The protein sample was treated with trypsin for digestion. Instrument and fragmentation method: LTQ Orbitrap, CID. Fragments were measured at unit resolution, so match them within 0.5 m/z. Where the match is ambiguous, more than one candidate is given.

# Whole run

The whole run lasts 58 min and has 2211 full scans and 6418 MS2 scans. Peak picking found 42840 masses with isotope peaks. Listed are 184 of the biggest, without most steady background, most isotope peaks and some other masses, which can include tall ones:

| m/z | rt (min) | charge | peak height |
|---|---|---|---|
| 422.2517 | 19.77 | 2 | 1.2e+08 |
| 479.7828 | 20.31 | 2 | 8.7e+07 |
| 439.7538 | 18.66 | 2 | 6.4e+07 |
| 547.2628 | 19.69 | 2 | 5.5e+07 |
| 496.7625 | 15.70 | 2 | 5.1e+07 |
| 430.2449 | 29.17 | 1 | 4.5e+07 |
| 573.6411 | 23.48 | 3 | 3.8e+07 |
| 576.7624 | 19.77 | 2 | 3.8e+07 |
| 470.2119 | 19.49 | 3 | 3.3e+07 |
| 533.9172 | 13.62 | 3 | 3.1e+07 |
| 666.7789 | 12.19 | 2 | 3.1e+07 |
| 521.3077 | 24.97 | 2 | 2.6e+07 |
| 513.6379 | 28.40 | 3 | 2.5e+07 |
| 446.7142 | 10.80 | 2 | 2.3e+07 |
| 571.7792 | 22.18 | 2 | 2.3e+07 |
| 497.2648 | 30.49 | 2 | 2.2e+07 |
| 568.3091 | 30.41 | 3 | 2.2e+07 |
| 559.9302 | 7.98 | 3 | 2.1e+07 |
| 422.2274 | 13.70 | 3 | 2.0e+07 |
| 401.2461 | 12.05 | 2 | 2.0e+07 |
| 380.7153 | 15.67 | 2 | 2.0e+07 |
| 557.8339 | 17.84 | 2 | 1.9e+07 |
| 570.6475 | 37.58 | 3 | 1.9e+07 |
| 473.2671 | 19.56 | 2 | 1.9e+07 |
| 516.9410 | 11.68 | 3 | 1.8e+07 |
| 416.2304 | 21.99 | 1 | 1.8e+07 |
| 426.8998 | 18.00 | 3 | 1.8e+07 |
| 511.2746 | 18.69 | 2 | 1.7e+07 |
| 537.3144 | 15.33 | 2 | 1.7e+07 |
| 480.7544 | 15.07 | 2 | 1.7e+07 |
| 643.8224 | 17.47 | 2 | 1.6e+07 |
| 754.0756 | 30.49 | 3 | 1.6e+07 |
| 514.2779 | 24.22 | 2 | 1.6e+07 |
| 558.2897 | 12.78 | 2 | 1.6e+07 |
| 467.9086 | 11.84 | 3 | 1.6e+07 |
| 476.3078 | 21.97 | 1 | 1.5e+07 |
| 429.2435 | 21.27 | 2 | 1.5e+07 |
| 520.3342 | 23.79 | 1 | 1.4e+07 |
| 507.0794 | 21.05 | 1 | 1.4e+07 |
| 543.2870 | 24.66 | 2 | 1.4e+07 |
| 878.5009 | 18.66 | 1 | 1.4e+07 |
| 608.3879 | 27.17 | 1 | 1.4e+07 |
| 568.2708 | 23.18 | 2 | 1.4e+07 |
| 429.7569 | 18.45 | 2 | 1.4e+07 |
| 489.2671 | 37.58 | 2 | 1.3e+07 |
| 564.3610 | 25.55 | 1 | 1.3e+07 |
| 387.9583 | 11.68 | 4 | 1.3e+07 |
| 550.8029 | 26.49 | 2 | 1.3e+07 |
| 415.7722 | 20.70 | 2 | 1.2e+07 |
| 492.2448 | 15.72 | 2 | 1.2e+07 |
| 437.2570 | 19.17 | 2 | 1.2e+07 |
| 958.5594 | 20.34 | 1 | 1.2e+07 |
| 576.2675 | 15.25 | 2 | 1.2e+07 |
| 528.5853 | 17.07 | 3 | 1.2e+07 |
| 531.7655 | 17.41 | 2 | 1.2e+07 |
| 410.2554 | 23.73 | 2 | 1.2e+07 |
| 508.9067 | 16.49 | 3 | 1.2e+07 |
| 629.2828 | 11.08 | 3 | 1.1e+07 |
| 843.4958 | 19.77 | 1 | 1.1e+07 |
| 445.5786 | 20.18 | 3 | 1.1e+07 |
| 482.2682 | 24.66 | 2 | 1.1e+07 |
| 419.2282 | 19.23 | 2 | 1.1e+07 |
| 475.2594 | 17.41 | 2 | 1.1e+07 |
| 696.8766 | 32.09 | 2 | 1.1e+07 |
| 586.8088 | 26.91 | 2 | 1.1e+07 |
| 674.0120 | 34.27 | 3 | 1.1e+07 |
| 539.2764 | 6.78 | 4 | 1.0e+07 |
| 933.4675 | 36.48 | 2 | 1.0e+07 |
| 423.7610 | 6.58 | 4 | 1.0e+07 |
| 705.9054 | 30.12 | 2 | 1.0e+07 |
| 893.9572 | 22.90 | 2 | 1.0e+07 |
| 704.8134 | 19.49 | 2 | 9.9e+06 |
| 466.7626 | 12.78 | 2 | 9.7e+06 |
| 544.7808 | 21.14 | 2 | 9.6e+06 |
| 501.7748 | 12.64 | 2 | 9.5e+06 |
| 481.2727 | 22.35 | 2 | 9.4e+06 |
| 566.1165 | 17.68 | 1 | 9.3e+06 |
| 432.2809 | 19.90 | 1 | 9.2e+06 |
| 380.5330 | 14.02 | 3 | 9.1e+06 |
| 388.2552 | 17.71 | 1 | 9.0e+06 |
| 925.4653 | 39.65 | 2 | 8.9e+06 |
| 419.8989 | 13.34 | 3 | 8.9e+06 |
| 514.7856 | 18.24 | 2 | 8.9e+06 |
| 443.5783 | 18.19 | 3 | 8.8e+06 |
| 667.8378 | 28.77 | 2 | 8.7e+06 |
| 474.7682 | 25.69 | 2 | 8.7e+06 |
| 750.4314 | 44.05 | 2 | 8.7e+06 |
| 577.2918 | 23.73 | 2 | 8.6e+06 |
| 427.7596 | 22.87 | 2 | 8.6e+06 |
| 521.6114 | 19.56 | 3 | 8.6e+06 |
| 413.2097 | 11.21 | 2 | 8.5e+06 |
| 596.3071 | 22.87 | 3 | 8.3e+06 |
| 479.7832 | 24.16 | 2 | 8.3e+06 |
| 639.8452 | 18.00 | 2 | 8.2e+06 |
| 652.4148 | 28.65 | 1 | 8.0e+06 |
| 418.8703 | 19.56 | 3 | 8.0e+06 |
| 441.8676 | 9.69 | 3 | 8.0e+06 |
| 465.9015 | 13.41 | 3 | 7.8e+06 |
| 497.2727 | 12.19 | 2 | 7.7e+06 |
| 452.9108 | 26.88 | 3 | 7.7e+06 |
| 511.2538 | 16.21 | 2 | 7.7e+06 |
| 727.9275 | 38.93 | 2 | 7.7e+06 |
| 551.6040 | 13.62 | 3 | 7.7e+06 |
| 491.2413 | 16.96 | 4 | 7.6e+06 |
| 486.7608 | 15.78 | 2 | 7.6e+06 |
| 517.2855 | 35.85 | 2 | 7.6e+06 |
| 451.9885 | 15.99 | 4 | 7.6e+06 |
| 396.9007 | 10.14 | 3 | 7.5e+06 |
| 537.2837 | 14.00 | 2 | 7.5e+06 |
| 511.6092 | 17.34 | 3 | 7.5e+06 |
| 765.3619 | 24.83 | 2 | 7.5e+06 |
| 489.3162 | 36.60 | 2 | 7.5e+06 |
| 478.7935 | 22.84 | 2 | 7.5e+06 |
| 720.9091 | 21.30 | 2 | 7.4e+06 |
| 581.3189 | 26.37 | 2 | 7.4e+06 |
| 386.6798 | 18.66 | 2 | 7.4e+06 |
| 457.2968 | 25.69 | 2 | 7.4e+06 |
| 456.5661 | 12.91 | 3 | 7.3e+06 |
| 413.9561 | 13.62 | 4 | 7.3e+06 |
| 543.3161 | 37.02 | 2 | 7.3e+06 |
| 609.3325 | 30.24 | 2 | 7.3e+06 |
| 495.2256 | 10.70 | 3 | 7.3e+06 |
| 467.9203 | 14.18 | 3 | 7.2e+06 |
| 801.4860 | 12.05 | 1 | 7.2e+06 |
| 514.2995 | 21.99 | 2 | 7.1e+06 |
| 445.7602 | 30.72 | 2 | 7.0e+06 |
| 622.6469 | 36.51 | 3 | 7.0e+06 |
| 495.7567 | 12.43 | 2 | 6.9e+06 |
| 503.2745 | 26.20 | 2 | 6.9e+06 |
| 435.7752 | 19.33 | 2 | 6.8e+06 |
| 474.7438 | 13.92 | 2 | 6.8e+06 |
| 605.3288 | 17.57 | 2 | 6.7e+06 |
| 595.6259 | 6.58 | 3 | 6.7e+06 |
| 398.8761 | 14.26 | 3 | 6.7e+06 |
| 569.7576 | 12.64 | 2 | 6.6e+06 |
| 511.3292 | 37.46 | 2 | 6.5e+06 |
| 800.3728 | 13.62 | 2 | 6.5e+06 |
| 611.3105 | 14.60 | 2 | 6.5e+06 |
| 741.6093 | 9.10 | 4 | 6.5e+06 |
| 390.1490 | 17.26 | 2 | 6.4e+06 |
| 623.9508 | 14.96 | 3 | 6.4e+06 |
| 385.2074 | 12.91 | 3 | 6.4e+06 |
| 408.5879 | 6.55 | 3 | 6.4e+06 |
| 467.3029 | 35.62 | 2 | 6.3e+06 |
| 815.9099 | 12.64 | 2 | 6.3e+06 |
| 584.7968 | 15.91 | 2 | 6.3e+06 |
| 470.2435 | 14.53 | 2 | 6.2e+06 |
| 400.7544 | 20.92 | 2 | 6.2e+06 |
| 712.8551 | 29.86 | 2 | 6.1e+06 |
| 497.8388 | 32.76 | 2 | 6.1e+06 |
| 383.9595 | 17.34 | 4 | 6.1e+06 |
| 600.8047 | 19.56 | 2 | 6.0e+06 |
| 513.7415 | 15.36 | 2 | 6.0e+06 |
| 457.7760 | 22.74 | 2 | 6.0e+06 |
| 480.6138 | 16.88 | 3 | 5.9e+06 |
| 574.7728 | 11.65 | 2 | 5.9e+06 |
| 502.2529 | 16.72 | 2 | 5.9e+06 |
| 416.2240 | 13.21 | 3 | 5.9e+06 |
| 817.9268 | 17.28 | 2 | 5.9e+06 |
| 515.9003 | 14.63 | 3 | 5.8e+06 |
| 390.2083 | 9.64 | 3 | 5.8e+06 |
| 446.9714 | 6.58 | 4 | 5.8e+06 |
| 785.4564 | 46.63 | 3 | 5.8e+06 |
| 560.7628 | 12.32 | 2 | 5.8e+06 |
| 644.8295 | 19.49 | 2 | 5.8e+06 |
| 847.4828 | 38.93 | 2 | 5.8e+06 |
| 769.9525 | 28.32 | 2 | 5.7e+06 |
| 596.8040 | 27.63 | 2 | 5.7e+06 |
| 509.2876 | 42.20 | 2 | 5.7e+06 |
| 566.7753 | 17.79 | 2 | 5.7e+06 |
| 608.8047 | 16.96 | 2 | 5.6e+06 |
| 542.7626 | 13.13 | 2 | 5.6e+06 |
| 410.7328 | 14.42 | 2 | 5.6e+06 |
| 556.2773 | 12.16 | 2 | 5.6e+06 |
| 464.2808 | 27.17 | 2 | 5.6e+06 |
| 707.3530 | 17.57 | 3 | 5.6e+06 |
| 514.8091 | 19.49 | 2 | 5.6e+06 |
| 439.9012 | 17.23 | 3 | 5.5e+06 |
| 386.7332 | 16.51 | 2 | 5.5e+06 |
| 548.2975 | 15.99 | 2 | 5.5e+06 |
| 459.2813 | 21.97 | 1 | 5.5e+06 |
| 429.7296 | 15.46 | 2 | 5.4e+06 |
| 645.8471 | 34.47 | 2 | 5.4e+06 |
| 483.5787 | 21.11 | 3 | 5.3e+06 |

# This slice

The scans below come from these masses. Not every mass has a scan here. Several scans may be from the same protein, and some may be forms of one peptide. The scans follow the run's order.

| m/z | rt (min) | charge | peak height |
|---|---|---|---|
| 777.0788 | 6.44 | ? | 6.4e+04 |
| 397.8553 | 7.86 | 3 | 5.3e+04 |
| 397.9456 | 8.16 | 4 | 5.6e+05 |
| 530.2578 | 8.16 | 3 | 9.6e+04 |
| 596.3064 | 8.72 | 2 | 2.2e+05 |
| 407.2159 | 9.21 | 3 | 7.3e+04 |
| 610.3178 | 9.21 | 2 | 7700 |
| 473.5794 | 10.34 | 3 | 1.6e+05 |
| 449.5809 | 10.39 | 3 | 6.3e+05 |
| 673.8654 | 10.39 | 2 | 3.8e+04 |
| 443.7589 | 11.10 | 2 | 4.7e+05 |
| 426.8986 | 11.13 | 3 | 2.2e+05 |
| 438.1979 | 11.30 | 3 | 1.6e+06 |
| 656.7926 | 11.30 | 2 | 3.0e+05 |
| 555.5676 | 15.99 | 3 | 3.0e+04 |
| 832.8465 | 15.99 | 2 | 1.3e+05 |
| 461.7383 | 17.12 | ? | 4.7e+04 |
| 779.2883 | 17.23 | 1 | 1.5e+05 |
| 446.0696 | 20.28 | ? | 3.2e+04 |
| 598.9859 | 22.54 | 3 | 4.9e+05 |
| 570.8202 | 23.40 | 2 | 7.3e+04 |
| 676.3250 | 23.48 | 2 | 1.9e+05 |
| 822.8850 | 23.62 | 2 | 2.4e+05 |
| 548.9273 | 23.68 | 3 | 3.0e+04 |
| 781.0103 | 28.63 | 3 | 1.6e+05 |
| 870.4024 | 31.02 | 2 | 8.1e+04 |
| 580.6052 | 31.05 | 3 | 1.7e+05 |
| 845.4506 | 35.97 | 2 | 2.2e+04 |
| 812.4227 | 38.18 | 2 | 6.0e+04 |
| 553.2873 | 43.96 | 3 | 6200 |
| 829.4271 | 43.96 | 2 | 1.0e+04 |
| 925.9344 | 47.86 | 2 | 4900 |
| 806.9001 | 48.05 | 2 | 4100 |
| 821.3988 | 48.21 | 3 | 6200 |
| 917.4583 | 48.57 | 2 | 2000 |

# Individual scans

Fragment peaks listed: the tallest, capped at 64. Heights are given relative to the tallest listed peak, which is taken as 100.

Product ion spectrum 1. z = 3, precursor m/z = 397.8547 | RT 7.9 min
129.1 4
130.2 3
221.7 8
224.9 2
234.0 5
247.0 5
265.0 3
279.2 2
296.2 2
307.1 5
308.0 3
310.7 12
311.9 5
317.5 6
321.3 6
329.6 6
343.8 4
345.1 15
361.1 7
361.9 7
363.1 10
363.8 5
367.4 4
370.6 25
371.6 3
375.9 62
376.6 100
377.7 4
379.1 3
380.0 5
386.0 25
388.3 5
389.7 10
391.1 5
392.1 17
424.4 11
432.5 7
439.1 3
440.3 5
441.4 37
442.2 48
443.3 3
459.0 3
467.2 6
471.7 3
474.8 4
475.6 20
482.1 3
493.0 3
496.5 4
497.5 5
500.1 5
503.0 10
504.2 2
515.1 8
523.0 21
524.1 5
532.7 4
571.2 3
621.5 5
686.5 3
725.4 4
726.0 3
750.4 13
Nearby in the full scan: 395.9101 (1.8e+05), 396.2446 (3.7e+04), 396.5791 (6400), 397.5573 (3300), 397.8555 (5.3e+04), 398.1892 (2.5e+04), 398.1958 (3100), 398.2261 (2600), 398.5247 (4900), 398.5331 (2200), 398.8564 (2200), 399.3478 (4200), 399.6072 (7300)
Candidates:
- M(ox)M(diox)RPGEPPTK [0.90]
Peak assignments:
y4++ 221.7
y3+ 345.1
y7++ 363.1
b6++ 375.9
p-H2O+++ 392.1
b7++ 424.4
a3+ 439.1
y8++ 441.4
y4+ 442.2
y4+ isotope 443.3
b3+ 467.2
y9++ or b9++ 523.0
y5+ 571.2
y7+ 725.4
b6+ 750.4

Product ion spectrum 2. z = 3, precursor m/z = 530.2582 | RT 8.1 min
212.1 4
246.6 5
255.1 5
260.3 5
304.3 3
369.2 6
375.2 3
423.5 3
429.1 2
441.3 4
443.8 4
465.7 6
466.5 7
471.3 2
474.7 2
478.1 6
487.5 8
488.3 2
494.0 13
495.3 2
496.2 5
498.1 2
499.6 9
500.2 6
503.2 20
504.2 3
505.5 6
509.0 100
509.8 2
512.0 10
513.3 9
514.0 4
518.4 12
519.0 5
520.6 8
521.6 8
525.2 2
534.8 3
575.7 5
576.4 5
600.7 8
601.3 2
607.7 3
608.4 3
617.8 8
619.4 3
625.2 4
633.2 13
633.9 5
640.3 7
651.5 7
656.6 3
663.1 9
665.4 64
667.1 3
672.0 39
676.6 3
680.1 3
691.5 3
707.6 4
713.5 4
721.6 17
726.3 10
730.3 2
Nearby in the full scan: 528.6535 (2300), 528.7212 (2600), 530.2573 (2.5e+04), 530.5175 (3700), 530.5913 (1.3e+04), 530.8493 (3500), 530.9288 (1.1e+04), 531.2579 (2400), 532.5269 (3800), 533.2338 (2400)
Candidates:
- M(ox)VQM(ox)HANAREEIK [0.99]
Peak assignments:
y2+ 260.3
b3+ 375.2
y4+ 518.4
b10++ 600.7
b11++ 665.4
y11++ 672.0
y12++ or b12++ 721.6
b6+ 730.3

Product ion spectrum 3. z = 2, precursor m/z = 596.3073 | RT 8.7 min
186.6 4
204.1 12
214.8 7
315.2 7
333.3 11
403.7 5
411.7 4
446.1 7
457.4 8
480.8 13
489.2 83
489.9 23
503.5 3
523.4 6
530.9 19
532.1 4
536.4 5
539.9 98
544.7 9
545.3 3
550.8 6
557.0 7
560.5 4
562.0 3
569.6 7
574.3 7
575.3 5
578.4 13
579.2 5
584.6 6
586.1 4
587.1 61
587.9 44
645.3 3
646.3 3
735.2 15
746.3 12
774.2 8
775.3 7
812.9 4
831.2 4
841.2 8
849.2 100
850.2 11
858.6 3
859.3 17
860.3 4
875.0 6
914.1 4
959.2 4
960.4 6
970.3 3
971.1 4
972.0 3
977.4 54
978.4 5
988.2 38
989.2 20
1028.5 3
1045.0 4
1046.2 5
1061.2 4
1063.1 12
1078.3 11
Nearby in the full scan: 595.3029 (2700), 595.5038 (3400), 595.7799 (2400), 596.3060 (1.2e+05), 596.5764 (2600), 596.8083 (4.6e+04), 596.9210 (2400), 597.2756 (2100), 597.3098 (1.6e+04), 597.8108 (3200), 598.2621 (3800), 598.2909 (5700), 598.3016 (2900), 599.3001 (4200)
Candidates:
- ITKNC(cam)EIEGK [0.99]
Peak assignments:
y2+ 204.1
y3+ 333.3
y4+ 446.1
y8++ 489.2
y9-H2O++ 530.9
y9++ 539.9
p-H2O++ 587.1
y6+ 735.2
b6+ 746.3
y7+ 849.2
y7+ isotope 850.2
b7+ 859.3
b7+ isotope 860.3
b8-H2O+ 970.3
y8+ 977.4
y8+ isotope 978.4
b8+ 988.2
b8+ isotope 989.2
b9-NH3+ 1028.5
y9+ 1078.3

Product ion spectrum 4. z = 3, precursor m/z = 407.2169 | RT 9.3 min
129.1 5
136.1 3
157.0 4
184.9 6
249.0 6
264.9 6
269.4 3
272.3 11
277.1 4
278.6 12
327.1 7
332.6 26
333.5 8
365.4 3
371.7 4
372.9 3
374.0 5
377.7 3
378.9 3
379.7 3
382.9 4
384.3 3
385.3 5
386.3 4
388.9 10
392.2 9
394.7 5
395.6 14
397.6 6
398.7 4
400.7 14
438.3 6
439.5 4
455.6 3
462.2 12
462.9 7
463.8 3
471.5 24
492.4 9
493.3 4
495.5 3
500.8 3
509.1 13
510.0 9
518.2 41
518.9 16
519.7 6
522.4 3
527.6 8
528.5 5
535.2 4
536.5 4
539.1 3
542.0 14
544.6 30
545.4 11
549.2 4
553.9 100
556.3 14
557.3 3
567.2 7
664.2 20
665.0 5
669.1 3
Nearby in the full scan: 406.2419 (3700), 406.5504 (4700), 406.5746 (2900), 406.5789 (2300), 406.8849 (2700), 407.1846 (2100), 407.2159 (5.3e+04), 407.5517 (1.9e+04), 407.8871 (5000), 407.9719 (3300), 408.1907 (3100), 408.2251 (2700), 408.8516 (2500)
Candidates:
- LAKNEPEQYK [0.99]
Peak assignments:
immonium Y 136.1
b5++ 278.6
y5++ 332.6
b7++ 392.2
y3+ 438.3
y8++ 518.2
y9++ 553.9
b5+ 556.3
b5+ isotope 557.3
y4+ 567.2
y5+ 664.2
y5+ isotope 665.0

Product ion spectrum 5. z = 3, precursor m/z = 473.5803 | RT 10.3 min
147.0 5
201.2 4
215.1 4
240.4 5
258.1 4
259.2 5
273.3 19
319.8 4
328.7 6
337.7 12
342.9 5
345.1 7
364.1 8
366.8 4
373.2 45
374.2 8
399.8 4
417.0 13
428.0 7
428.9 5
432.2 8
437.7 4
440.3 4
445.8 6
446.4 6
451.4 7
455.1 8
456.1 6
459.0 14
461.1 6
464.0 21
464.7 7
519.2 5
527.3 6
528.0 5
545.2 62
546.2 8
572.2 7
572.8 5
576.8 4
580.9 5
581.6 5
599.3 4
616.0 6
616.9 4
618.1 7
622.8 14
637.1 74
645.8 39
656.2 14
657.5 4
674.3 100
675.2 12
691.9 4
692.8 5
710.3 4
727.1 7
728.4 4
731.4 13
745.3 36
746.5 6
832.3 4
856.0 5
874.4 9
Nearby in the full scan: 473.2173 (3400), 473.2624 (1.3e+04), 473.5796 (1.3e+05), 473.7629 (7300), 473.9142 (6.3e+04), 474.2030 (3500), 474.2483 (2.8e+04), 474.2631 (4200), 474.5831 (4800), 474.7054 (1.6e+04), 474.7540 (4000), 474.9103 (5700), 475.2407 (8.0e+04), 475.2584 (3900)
Candidates:
- TAELMQAEEKLR [0.90]
Peak assignments:
y4++ 273.3
b6++ or y5++ 337.7
b7-H2O++ or y6-H2O++ 364.1
y6++ or b7++ 373.2
y4-H2O+ 527.3
y4+ 545.2
b11++ 622.8
y5-H2O+ or b6-H2O+ 656.2
y5+ 674.3
y5+ isotope 675.2
y6+ or b7+ 745.3
b8+ 874.4

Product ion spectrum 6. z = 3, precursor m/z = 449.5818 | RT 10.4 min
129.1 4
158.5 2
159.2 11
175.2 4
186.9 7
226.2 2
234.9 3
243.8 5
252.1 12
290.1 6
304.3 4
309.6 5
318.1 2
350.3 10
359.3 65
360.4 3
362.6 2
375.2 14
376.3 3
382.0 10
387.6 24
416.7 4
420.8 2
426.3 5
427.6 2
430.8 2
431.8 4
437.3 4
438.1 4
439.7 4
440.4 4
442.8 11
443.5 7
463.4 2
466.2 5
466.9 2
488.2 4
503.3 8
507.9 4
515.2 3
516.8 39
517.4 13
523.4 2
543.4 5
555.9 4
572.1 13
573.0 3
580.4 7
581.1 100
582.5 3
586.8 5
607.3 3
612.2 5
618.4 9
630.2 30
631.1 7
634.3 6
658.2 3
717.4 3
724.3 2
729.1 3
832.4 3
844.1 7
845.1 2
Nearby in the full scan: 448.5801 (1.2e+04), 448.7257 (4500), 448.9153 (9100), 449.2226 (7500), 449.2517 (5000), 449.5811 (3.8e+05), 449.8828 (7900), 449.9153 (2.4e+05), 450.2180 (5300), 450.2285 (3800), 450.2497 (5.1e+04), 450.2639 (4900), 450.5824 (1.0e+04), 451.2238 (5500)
Candidates:
- SVKTVDVDKAER [0.99]
Peak assignments:
a2+ 159.2
y4++ 252.1
y6-H2O++ 350.3
y6++ 359.3
y3+ 375.2
y3+ isotope 376.3
y10+++ 387.6
y7++ 416.7
y8++ 466.2
y4+ 503.3
b5+ 515.2
y9++ 516.8
y10-H2O++ or y10-NH3++ 572.1
y10++ 581.1
b11++ 586.8
y5+ 618.4
b6+ or y11++ 630.2
y6+ 717.4
y7+ 832.4

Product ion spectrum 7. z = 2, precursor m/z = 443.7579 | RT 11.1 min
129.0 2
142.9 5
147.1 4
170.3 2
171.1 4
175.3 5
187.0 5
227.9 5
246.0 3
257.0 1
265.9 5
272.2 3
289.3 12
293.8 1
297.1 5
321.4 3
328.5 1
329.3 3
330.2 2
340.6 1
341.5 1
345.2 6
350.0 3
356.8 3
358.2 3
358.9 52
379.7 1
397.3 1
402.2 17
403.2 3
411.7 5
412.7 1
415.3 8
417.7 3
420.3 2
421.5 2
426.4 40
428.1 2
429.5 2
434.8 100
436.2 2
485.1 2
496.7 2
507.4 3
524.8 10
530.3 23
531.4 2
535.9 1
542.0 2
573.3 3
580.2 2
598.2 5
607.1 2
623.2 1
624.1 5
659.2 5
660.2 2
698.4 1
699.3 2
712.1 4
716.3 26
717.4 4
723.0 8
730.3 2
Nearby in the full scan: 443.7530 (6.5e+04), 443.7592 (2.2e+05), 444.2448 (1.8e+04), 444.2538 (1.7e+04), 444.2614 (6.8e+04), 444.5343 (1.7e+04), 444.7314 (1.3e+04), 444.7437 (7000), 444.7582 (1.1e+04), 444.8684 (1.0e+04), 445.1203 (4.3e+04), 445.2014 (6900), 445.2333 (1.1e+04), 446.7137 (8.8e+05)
Candidates:
- GLGEKINR [0.99]
Peak assignments:
b2+ 171.1
y2+ 289.3
y6++ 358.9
y3+ 402.2
y3+ isotope 403.2
y7++ 415.3
p-H2O++ 434.8
b5+ 485.1
y4+ 530.3
y4+ isotope 531.4
b6+ 598.2
y5+ 659.2
y5+ isotope 660.2
y6-NH3+ 699.3
y6+ 716.3
y6+ isotope 717.4

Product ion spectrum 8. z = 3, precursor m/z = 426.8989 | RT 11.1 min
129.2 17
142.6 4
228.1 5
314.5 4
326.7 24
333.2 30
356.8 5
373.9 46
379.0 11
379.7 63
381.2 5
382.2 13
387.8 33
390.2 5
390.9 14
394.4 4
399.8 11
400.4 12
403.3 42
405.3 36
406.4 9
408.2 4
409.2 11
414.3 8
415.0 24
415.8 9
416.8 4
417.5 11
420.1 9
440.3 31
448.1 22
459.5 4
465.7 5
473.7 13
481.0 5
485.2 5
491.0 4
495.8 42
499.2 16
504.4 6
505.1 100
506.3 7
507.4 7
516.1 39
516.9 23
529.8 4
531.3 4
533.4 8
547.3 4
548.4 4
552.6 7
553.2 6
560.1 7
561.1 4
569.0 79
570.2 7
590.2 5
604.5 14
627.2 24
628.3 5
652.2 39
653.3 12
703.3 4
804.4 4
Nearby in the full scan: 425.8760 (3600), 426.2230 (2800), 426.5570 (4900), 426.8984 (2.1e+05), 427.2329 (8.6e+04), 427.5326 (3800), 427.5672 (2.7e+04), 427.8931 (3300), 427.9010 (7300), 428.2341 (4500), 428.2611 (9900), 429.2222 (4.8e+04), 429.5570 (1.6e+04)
Candidates:
- AAKEVKFGDSAR [0.99]
Peak assignments:
y2-H2O+ 228.1
y6++ 326.7
y3+ 333.2
y10+++ 379.7
b7++ 387.8
y7++ 390.9
y11+++ 403.3
y8++ 440.3
y4+ 448.1
b9++ 473.7
b5+ 499.2
y5+ 505.1
b11++ 552.6
y10++ 569.0
y11++ 604.5
b6+ 627.2
b6+ isotope 628.3
y6+ 652.2
y6+ isotope 653.3

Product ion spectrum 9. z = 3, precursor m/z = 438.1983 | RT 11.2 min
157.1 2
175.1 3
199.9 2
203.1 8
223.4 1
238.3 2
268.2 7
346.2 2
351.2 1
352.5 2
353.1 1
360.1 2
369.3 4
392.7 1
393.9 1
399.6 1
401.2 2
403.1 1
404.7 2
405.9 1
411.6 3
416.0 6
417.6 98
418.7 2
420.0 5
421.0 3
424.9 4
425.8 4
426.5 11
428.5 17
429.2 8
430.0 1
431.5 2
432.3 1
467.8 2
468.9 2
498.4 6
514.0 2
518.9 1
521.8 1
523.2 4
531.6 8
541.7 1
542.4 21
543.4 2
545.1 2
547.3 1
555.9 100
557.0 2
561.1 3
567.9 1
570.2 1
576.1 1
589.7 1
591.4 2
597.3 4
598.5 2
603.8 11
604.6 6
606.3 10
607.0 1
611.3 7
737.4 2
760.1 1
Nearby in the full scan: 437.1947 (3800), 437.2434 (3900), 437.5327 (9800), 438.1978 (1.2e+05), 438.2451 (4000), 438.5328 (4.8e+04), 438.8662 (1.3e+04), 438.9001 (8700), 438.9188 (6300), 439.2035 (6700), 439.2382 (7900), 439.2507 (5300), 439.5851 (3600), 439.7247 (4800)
Candidates:
- TTDEESDGFRR [0.98]
Peak assignments:
b2+ 203.1
y4++ 268.2
y6++ 369.3
y8++ 498.4
y9++ 555.9
y10++ 606.3

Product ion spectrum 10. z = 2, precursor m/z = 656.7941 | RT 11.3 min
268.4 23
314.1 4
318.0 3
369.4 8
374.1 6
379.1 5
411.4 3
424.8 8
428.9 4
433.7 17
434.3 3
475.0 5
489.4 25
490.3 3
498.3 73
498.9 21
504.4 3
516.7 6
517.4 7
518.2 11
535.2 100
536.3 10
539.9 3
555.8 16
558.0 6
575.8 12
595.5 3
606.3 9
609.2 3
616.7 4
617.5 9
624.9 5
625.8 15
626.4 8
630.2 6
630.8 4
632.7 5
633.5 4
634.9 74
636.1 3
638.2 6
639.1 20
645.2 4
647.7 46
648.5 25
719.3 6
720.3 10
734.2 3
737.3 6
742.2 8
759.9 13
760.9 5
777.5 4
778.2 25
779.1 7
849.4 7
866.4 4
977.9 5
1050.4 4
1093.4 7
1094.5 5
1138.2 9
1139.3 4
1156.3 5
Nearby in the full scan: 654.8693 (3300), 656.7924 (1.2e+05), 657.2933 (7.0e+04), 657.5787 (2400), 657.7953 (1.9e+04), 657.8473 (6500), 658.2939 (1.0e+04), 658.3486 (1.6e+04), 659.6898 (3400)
The same neutral mass as scan 9, at another charge and at about the same time. Recurring here: scan 9's y6++, y8++, y9++ and y10++.
Candidates:
- TTDEESDGFRR [0.99]
Peak assignments:
y2-NH3+ 314.1
b3+ 318.0
y6++ 369.4
b4-H2O+ 428.9
y7++ 433.7
y8++ 498.3
y4-NH3+ 518.2
y4+ 535.2
y4+ isotope 536.3
y9++ 555.8
b5-H2O+ 558.0
y10++ 606.3
b6-H2O+ 645.2
p-H2O++ 647.7
y6-H2O+ 719.3
y6-NH3+ 720.3
y6+ 737.3
b7+ 778.2
b7+ isotope 779.1
y9-NH3+ 1093.4
y9-NH3+ isotope 1094.5
b10+ 1138.2
b10+ isotope 1139.3

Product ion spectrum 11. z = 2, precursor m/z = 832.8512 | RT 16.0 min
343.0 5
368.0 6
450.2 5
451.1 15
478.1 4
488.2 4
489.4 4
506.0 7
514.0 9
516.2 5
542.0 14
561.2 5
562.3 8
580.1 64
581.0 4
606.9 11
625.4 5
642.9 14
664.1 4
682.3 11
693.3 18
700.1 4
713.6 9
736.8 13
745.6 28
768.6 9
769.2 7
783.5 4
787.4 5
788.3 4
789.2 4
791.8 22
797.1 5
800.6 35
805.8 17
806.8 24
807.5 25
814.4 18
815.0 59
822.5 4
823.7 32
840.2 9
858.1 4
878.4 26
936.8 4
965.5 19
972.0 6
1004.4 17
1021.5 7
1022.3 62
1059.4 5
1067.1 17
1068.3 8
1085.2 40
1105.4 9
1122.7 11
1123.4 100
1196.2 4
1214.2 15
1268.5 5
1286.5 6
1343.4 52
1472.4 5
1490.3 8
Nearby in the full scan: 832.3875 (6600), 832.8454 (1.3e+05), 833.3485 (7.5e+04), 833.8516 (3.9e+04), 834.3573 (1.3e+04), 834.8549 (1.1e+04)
Candidates:
- SSM(ox)GYTGSANIEEM(ox)R [0.99]
Peak assignments:
y3+ 451.1
a5+ 514.0
b5+ 542.0
y10++ 562.3
y4+ 580.1
y4+ isotope 581.0
b6+ 642.9
b7-H2O+ 682.3
y5+ 693.3
b7+ 700.1
y13-H2O++ 736.8
y13++ 745.6
b8-H2O+ 769.2
b8+ 787.4
y6+ 807.5
p-H2O++ 823.7
b9-H2O+ 840.2
b9+ 858.1
y7+ 878.4
y8+ 965.5
y9-H2O+ 1004.4
y9+ 1022.3
b11+ 1085.2
y10-H2O+ 1105.4
y10+ 1123.4
b12+ 1214.2
y11-H2O+ 1268.5
y11+ 1286.5
y12+ or b13+ 1343.4

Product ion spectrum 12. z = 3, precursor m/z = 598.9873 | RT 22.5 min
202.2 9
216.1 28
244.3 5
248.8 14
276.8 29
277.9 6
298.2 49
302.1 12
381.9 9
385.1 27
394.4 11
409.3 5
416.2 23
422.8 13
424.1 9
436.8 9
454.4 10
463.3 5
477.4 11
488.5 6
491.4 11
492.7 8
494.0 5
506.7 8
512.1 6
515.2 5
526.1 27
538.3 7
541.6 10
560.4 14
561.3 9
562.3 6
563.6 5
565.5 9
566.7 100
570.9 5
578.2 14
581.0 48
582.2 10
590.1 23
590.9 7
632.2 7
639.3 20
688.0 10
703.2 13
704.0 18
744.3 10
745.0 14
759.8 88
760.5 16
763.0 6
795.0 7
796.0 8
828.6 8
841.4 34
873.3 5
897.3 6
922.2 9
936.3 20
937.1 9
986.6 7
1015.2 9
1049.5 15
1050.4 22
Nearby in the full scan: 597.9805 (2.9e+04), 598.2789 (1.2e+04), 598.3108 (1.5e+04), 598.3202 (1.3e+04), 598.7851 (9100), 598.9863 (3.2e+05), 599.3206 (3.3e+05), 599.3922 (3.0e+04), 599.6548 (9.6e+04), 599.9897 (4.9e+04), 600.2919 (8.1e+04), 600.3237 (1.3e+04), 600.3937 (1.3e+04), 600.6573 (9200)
Candidates:
- LYLQGGYGKAPGTVNEK [0.99]
Peak assignments:
y5+ 590.1
b6+ 632.2
y13++ 639.3
y14++ or b14++ 703.2
y7+ 744.3
y15++ 759.8
y16++ 841.4

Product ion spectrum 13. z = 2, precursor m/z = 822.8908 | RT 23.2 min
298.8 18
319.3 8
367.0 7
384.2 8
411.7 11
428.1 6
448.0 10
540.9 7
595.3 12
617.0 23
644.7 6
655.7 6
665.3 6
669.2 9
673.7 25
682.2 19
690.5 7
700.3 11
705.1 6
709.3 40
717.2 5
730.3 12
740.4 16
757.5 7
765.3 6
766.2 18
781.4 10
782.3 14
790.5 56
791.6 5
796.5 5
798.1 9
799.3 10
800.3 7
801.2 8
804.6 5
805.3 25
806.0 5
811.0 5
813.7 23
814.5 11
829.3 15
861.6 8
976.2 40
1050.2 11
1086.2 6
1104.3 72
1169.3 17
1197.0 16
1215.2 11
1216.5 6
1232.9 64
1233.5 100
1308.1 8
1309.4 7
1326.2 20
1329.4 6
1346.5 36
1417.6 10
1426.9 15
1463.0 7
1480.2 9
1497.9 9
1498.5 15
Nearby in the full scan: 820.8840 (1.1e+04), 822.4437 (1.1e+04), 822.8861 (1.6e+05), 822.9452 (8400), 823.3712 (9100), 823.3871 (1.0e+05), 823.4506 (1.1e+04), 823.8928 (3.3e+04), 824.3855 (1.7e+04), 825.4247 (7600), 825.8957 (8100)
Candidates:
- LNAIEQM(diox)M(ox)AFETAK [0.90]
Peak assignments:
b3+ 298.8
y3+ 319.3
a4+ 384.2
y4+ 448.0
y5+ 595.3
y10++ 617.0
b6+ 669.2
y11++ 673.7
y12-H2O++ 700.3
y12++ 709.3
y13++ 766.2
p-H2O++ 813.7
y8+ 976.2
b9+ 1050.2
y9-H2O+ 1086.2
y9+ 1104.3
y10-NH3+ 1216.5
y10+ 1233.5
b11+ 1326.2
y11-NH3+ 1329.4
y11+ 1346.5
y12+ 1417.6
b13+ 1498.5

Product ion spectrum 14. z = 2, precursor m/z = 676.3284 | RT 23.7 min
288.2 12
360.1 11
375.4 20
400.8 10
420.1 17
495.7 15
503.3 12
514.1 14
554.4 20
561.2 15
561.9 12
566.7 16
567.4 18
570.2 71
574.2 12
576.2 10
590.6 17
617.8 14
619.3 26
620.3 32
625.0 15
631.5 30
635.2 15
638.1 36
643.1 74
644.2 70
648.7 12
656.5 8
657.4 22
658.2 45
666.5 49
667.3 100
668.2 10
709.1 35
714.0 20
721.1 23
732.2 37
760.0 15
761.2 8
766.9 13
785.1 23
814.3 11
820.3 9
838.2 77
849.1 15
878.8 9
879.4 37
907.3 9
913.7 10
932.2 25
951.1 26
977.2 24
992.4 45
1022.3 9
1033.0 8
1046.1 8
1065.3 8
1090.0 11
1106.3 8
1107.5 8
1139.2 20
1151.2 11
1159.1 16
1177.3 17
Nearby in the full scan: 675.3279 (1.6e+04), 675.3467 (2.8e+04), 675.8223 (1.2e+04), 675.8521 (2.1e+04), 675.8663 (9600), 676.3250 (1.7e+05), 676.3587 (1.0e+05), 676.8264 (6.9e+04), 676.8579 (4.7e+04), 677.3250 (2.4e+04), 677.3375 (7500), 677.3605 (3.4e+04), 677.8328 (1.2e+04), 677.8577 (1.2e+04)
Candidates:
- SIEALEAAM(ox)TGDK [0.99]
Peak assignments:
y4+ 420.1
b5+ 514.1
y11++ 576.2
y6+ 638.1
b6+ 643.1
p-H2O++ 667.3
y7+ 709.1
b8+ 785.1
y8+ 838.2
b9+ 932.2
y9+ 951.1
y10+ 1022.3
a12+ 1177.3

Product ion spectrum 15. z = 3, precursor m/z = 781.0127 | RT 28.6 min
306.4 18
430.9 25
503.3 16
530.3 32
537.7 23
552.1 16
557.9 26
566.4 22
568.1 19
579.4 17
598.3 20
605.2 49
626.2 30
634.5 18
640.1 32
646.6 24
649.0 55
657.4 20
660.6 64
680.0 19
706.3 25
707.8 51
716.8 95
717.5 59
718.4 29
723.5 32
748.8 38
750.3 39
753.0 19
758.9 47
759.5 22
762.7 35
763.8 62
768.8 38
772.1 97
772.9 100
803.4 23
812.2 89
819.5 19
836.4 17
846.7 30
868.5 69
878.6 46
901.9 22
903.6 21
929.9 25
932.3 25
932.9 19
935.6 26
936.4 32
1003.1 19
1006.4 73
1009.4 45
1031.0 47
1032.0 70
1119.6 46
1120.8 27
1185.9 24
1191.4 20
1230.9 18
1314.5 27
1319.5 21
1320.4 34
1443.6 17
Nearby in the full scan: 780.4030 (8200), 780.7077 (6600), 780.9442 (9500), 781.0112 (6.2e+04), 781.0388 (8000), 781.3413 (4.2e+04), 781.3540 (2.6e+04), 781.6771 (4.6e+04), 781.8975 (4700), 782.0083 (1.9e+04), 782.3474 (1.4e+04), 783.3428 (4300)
Candidates:
- SDIM(ox)ADGPSTDM(ox)GELALGQNMR [0.90]
Peak assignments:
y5+ 605.2
b13-H2O++ 646.6
b6+ 649.0
b7+ 706.3
b16-H2O++ or b8+ 803.4
b16++ 812.2
y16++ 846.7
b20-H2O++ 1009.4

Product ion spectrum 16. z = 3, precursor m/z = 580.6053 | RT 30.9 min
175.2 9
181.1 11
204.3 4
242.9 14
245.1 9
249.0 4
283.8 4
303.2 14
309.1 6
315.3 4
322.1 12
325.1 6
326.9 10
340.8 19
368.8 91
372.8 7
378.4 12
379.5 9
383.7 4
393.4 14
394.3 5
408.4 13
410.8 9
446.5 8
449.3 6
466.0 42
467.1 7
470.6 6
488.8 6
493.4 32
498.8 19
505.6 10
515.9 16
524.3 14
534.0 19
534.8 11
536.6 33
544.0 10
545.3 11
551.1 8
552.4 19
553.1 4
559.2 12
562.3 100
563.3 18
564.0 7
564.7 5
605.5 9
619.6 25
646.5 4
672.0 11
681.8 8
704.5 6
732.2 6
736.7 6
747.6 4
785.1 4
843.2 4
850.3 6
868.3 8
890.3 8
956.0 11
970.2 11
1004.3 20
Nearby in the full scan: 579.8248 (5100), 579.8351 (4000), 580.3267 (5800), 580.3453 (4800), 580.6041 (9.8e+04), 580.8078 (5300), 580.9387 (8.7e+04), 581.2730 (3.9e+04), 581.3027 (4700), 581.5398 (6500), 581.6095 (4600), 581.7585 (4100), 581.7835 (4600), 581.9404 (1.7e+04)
Candidates:
- LYEPEEENPM(ox)LGFR [0.95]
Peak assignments:
y1+ 175.2
a2+ 249.0
y2+ 322.1
y6++ 368.8
y10++ 619.6
b11++ 681.8
y7+ 850.3
b7+ 890.3
b8+ 1004.3

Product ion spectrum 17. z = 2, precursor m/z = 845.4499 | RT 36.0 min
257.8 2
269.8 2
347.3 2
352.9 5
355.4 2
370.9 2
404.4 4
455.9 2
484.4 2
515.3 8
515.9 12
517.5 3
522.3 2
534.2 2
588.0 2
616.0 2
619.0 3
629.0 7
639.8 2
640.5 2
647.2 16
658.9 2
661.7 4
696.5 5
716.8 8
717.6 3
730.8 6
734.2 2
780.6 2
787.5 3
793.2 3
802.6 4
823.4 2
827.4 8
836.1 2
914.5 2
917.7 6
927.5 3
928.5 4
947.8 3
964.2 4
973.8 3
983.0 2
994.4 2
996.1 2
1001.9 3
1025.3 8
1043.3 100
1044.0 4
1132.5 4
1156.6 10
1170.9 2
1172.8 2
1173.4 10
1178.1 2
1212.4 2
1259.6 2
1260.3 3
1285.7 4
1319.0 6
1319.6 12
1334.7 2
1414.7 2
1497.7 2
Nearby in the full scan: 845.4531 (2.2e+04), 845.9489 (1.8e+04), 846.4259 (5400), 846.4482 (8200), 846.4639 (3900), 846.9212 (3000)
Candidates:
- EQIYLPDTNVLQTR [0.99]
Peak assignments:
y3+ 404.4
b4-H2O+ 515.9
b4+ 534.2
b5+ 647.2
y12++ 716.8
y8-H2O+ 928.5
y9+ 1043.3
y10+ 1156.6
b10+ 1173.4
y11+ 1319.6
b13-H2O+ 1497.7

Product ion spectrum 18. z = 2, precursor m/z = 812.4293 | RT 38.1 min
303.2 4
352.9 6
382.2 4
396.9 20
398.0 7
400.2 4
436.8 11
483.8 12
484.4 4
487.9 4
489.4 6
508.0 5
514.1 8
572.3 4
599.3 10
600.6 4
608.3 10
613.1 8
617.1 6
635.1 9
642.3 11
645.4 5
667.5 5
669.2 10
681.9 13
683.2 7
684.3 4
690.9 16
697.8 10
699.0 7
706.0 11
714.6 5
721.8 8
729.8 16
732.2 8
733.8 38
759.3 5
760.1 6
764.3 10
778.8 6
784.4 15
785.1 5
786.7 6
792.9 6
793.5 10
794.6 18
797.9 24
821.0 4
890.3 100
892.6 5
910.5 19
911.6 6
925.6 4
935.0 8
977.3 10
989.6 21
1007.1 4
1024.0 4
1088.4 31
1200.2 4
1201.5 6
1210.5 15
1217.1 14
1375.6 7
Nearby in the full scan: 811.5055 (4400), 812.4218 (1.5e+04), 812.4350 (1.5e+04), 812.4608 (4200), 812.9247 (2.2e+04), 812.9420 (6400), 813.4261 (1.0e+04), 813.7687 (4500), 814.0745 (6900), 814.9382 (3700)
Candidates:
- SGYDIVVPSNNFLAK [0.60]
- something else [0.40]
Peak assignments:
y7++ 396.9
y8-H2O++ 436.8
a5+ 508.0
b6-H2O+ 617.1
b6+ 635.1
y6+ 706.0
y8+ 890.3
y9+ 989.6
y10+ 1088.4
y11+ 1201.5

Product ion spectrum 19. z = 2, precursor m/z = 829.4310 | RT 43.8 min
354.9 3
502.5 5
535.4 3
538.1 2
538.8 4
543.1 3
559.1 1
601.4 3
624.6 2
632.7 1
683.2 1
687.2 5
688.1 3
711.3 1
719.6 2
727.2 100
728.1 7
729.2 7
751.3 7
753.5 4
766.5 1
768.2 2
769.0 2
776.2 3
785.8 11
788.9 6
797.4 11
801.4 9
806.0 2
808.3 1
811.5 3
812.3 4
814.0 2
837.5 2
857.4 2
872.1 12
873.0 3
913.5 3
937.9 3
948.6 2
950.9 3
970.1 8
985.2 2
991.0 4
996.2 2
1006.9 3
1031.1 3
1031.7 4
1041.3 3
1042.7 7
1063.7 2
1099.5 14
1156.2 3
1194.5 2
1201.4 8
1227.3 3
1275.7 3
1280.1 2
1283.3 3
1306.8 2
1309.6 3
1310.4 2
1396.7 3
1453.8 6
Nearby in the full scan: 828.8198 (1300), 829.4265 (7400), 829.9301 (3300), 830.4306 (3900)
Candidates:
- GM(ox)PEQGGIALADELLK [0.99]
Peak assignments:
b5+ 559.1
y14++ 727.2
b8-H2O+ 768.2
y7+ 801.4
b9+ 857.4
y8+ 872.1
y8+ isotope 873.0
b10+ 970.1
b11+ 1041.3
y10+ 1042.7
y11+ 1099.5
y14+ 1453.8

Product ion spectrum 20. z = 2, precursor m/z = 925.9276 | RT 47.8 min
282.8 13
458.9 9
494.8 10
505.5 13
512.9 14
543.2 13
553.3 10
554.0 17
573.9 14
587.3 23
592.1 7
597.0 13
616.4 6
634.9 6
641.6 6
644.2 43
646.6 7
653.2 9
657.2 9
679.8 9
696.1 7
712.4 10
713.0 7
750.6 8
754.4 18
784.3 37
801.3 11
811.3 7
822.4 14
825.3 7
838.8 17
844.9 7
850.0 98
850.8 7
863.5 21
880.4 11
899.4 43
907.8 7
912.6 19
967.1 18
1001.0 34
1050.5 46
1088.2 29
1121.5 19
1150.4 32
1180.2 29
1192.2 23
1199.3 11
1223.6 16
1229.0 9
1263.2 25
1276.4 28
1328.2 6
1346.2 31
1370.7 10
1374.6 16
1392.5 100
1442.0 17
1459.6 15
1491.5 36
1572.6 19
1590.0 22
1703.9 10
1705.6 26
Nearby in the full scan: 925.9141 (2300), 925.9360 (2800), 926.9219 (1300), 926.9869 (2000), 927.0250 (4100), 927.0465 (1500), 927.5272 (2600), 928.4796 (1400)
Candidates:
- NNMVEAAAEASEELMNK [0.99]
Peak assignments:
b4+ 458.9
y11++ 597.0
b7-NH3+ 713.0
b8+ 801.3
y7+ 850.0
y7+ isotope 850.8
b10+ 1001.0
y9+ 1050.5
b11+ 1088.2
y11+ 1192.2
b12-H2O+ 1199.3
y12+ 1263.2
b13-H2O+ 1328.2
b13+ 1346.2
y13+ 1392.5
b14+ 1459.6
y14+ 1491.5

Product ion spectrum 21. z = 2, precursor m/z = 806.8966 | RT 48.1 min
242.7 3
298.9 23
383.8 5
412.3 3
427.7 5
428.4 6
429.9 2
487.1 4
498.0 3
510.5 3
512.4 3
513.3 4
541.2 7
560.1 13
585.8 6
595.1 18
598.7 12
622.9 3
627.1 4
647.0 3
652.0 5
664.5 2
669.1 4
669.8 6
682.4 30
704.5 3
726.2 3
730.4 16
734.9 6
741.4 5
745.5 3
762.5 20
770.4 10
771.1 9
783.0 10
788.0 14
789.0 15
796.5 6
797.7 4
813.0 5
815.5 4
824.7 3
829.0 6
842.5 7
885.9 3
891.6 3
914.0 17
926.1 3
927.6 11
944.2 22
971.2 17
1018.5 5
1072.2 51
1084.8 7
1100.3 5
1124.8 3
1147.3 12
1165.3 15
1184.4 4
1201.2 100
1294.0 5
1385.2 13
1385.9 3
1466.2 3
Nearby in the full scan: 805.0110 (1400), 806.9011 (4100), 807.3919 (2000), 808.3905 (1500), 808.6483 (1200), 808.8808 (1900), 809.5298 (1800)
Against scan 13, this peptide measures about 31.99 Da lighter. The peaks in common include scan 13's b3+, b6+ and y5+. Moved by the same mass: scan 13's y8+ to 944.2, y9+ to 1072.2, y10+ to 1201.2, y12+ to 1385.2.
Candidates:
- LNAIEQMM(ox)AFETAK [0.80]
- LNAIEQM(ox)MAFETAK [0.15]
Peak assignments (best match):
b3+ 298.9
b5+ 541.2
y5+ 595.1
b6-NH3+ 652.0
b6+ 669.1
b7-NH3+ 783.0
y7+ 813.0
y8-H2O+ 926.1
y8+ 944.2
y9+ 1072.2
b10-H2O+ 1147.3
b10+ 1165.3
y10+ 1201.2
y12+ 1385.2

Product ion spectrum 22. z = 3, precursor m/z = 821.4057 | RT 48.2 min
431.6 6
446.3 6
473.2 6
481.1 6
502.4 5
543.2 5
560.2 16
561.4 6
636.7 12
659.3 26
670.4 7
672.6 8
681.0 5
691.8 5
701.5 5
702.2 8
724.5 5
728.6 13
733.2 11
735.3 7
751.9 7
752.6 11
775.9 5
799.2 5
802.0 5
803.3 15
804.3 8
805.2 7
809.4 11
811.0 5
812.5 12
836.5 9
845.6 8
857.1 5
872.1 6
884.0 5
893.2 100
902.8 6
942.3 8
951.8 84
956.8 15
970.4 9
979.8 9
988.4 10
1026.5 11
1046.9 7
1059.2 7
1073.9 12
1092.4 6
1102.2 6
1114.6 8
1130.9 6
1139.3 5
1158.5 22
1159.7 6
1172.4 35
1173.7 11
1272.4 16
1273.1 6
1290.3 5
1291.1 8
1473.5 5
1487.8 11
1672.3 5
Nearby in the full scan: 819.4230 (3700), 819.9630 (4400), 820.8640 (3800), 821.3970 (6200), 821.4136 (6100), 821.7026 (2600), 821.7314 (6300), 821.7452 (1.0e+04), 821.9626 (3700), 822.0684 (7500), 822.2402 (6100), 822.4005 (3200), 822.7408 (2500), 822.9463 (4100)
Candidates:
- ANDDAGDGTTTATVLAQ(deam)SIVNEGLK [0.80]
- ANDDAGDGTTTATVLAQSIVN(deam)EGLK [0.05]
- something else [0.15]
Peak assignments (best match):
y5-NH3+ 543.2
y5+ 560.2
y12++ or b14-H2O++ 636.7
y6+ 659.3
b15++ 702.2
b9-H2O+ 799.2
b18++ 845.6
b19-H2O++ 893.2
b20++ 951.8
y9-H2O+ 970.4
y9+ 988.4
b22++ 1073.9
b24++ 1158.5
y11+ 1172.4
b14-H2O+ 1272.4
b14+ 1290.3

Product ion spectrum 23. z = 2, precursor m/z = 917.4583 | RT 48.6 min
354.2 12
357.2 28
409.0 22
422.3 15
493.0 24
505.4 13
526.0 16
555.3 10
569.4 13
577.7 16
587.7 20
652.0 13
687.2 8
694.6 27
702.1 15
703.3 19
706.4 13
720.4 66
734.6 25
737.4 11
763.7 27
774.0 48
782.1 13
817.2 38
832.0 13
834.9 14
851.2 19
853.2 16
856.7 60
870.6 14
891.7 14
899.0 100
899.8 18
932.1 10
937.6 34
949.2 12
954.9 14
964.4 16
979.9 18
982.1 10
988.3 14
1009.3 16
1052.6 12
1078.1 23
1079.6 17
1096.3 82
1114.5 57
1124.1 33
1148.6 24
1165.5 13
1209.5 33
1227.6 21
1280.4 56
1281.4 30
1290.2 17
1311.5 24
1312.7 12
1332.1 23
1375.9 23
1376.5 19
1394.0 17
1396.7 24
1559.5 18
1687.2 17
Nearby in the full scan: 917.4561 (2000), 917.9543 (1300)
Candidates:
- EPEVVDLANFLNAM(ox)GAK [0.99]
Peak assignments:
y4+ 422.3
y5+ 493.0
y7-NH3+ 703.3
y7+ 720.4
b7+ 782.1
b8+ or y16++ 853.2
y9-NH3+ 964.4
y10+ 1052.6
b10+ 1114.5
y11-NH3+ 1148.6
y11+ 1165.5
b11-H2O+ 1209.5
b11+ 1227.6
y12+ 1280.4
y12+ isotope 1281.4

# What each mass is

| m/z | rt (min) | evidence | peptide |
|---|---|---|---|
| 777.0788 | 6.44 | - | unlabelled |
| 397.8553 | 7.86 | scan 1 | M(ox)M(diox)RPGEPPTK |
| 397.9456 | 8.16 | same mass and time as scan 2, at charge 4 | M(ox)VQM(ox)HANAREEIK |
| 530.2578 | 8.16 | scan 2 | M(ox)VQM(ox)HANAREEIK |
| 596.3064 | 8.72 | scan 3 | ITKNC(cam)EIEGK |
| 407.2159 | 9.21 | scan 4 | LAKNEPEQYK |
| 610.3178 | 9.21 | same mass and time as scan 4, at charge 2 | LAKNEPEQYK |
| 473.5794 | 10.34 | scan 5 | TAELMQAEEKLR |
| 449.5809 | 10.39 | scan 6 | SVKTVDVDKAER |
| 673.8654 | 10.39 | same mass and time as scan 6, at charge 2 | SVKTVDVDKAER |
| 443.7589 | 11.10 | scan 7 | GLGEKINR |
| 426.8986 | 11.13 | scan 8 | AAKEVKFGDSAR |
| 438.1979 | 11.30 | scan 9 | TTDEESDGFRR |
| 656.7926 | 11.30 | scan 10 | TTDEESDGFRR |
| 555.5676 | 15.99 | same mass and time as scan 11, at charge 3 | SSM(ox)GYTGSANIEEM(ox)R |
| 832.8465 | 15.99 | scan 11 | SSM(ox)GYTGSANIEEM(ox)R |
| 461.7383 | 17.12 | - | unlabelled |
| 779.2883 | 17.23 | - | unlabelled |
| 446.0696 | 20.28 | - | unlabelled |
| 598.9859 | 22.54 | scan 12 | LYLQGGYGKAPGTVNEK |
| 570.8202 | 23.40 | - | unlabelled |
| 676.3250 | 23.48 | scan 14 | SIEALEAAM(ox)TGDK |
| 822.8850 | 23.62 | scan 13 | LNAIEQM(diox)M(ox)AFETAK |
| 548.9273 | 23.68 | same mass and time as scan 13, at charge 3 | LNAIEQM(diox)M(ox)AFETAK |
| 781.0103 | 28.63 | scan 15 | SDIM(ox)ADGPSTDM(ox)GELALGQNMR |
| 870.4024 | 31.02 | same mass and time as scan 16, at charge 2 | LYEPEEENPM(ox)LGFR |
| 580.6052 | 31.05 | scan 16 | LYEPEEENPM(ox)LGFR |
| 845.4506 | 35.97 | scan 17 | EQIYLPDTNVLQTR |
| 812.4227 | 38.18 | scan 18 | SGYDIVVPSNNFLAK (uncertain) |
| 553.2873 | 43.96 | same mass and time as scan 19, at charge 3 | GM(ox)PEQGGIALADELLK |
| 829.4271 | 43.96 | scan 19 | GM(ox)PEQGGIALADELLK |
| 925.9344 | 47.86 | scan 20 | NNMVEAAAEASEELMNK |
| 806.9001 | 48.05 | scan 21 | LNAIEQMM(ox)AFETAK (site uncertain) |
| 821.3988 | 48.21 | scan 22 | ANDDAGDGTTTATVLAQ(deam)SIVNEGLK (site uncertain) |
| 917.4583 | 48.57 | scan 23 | EPEVVDLANFLNAM(ox)GAK |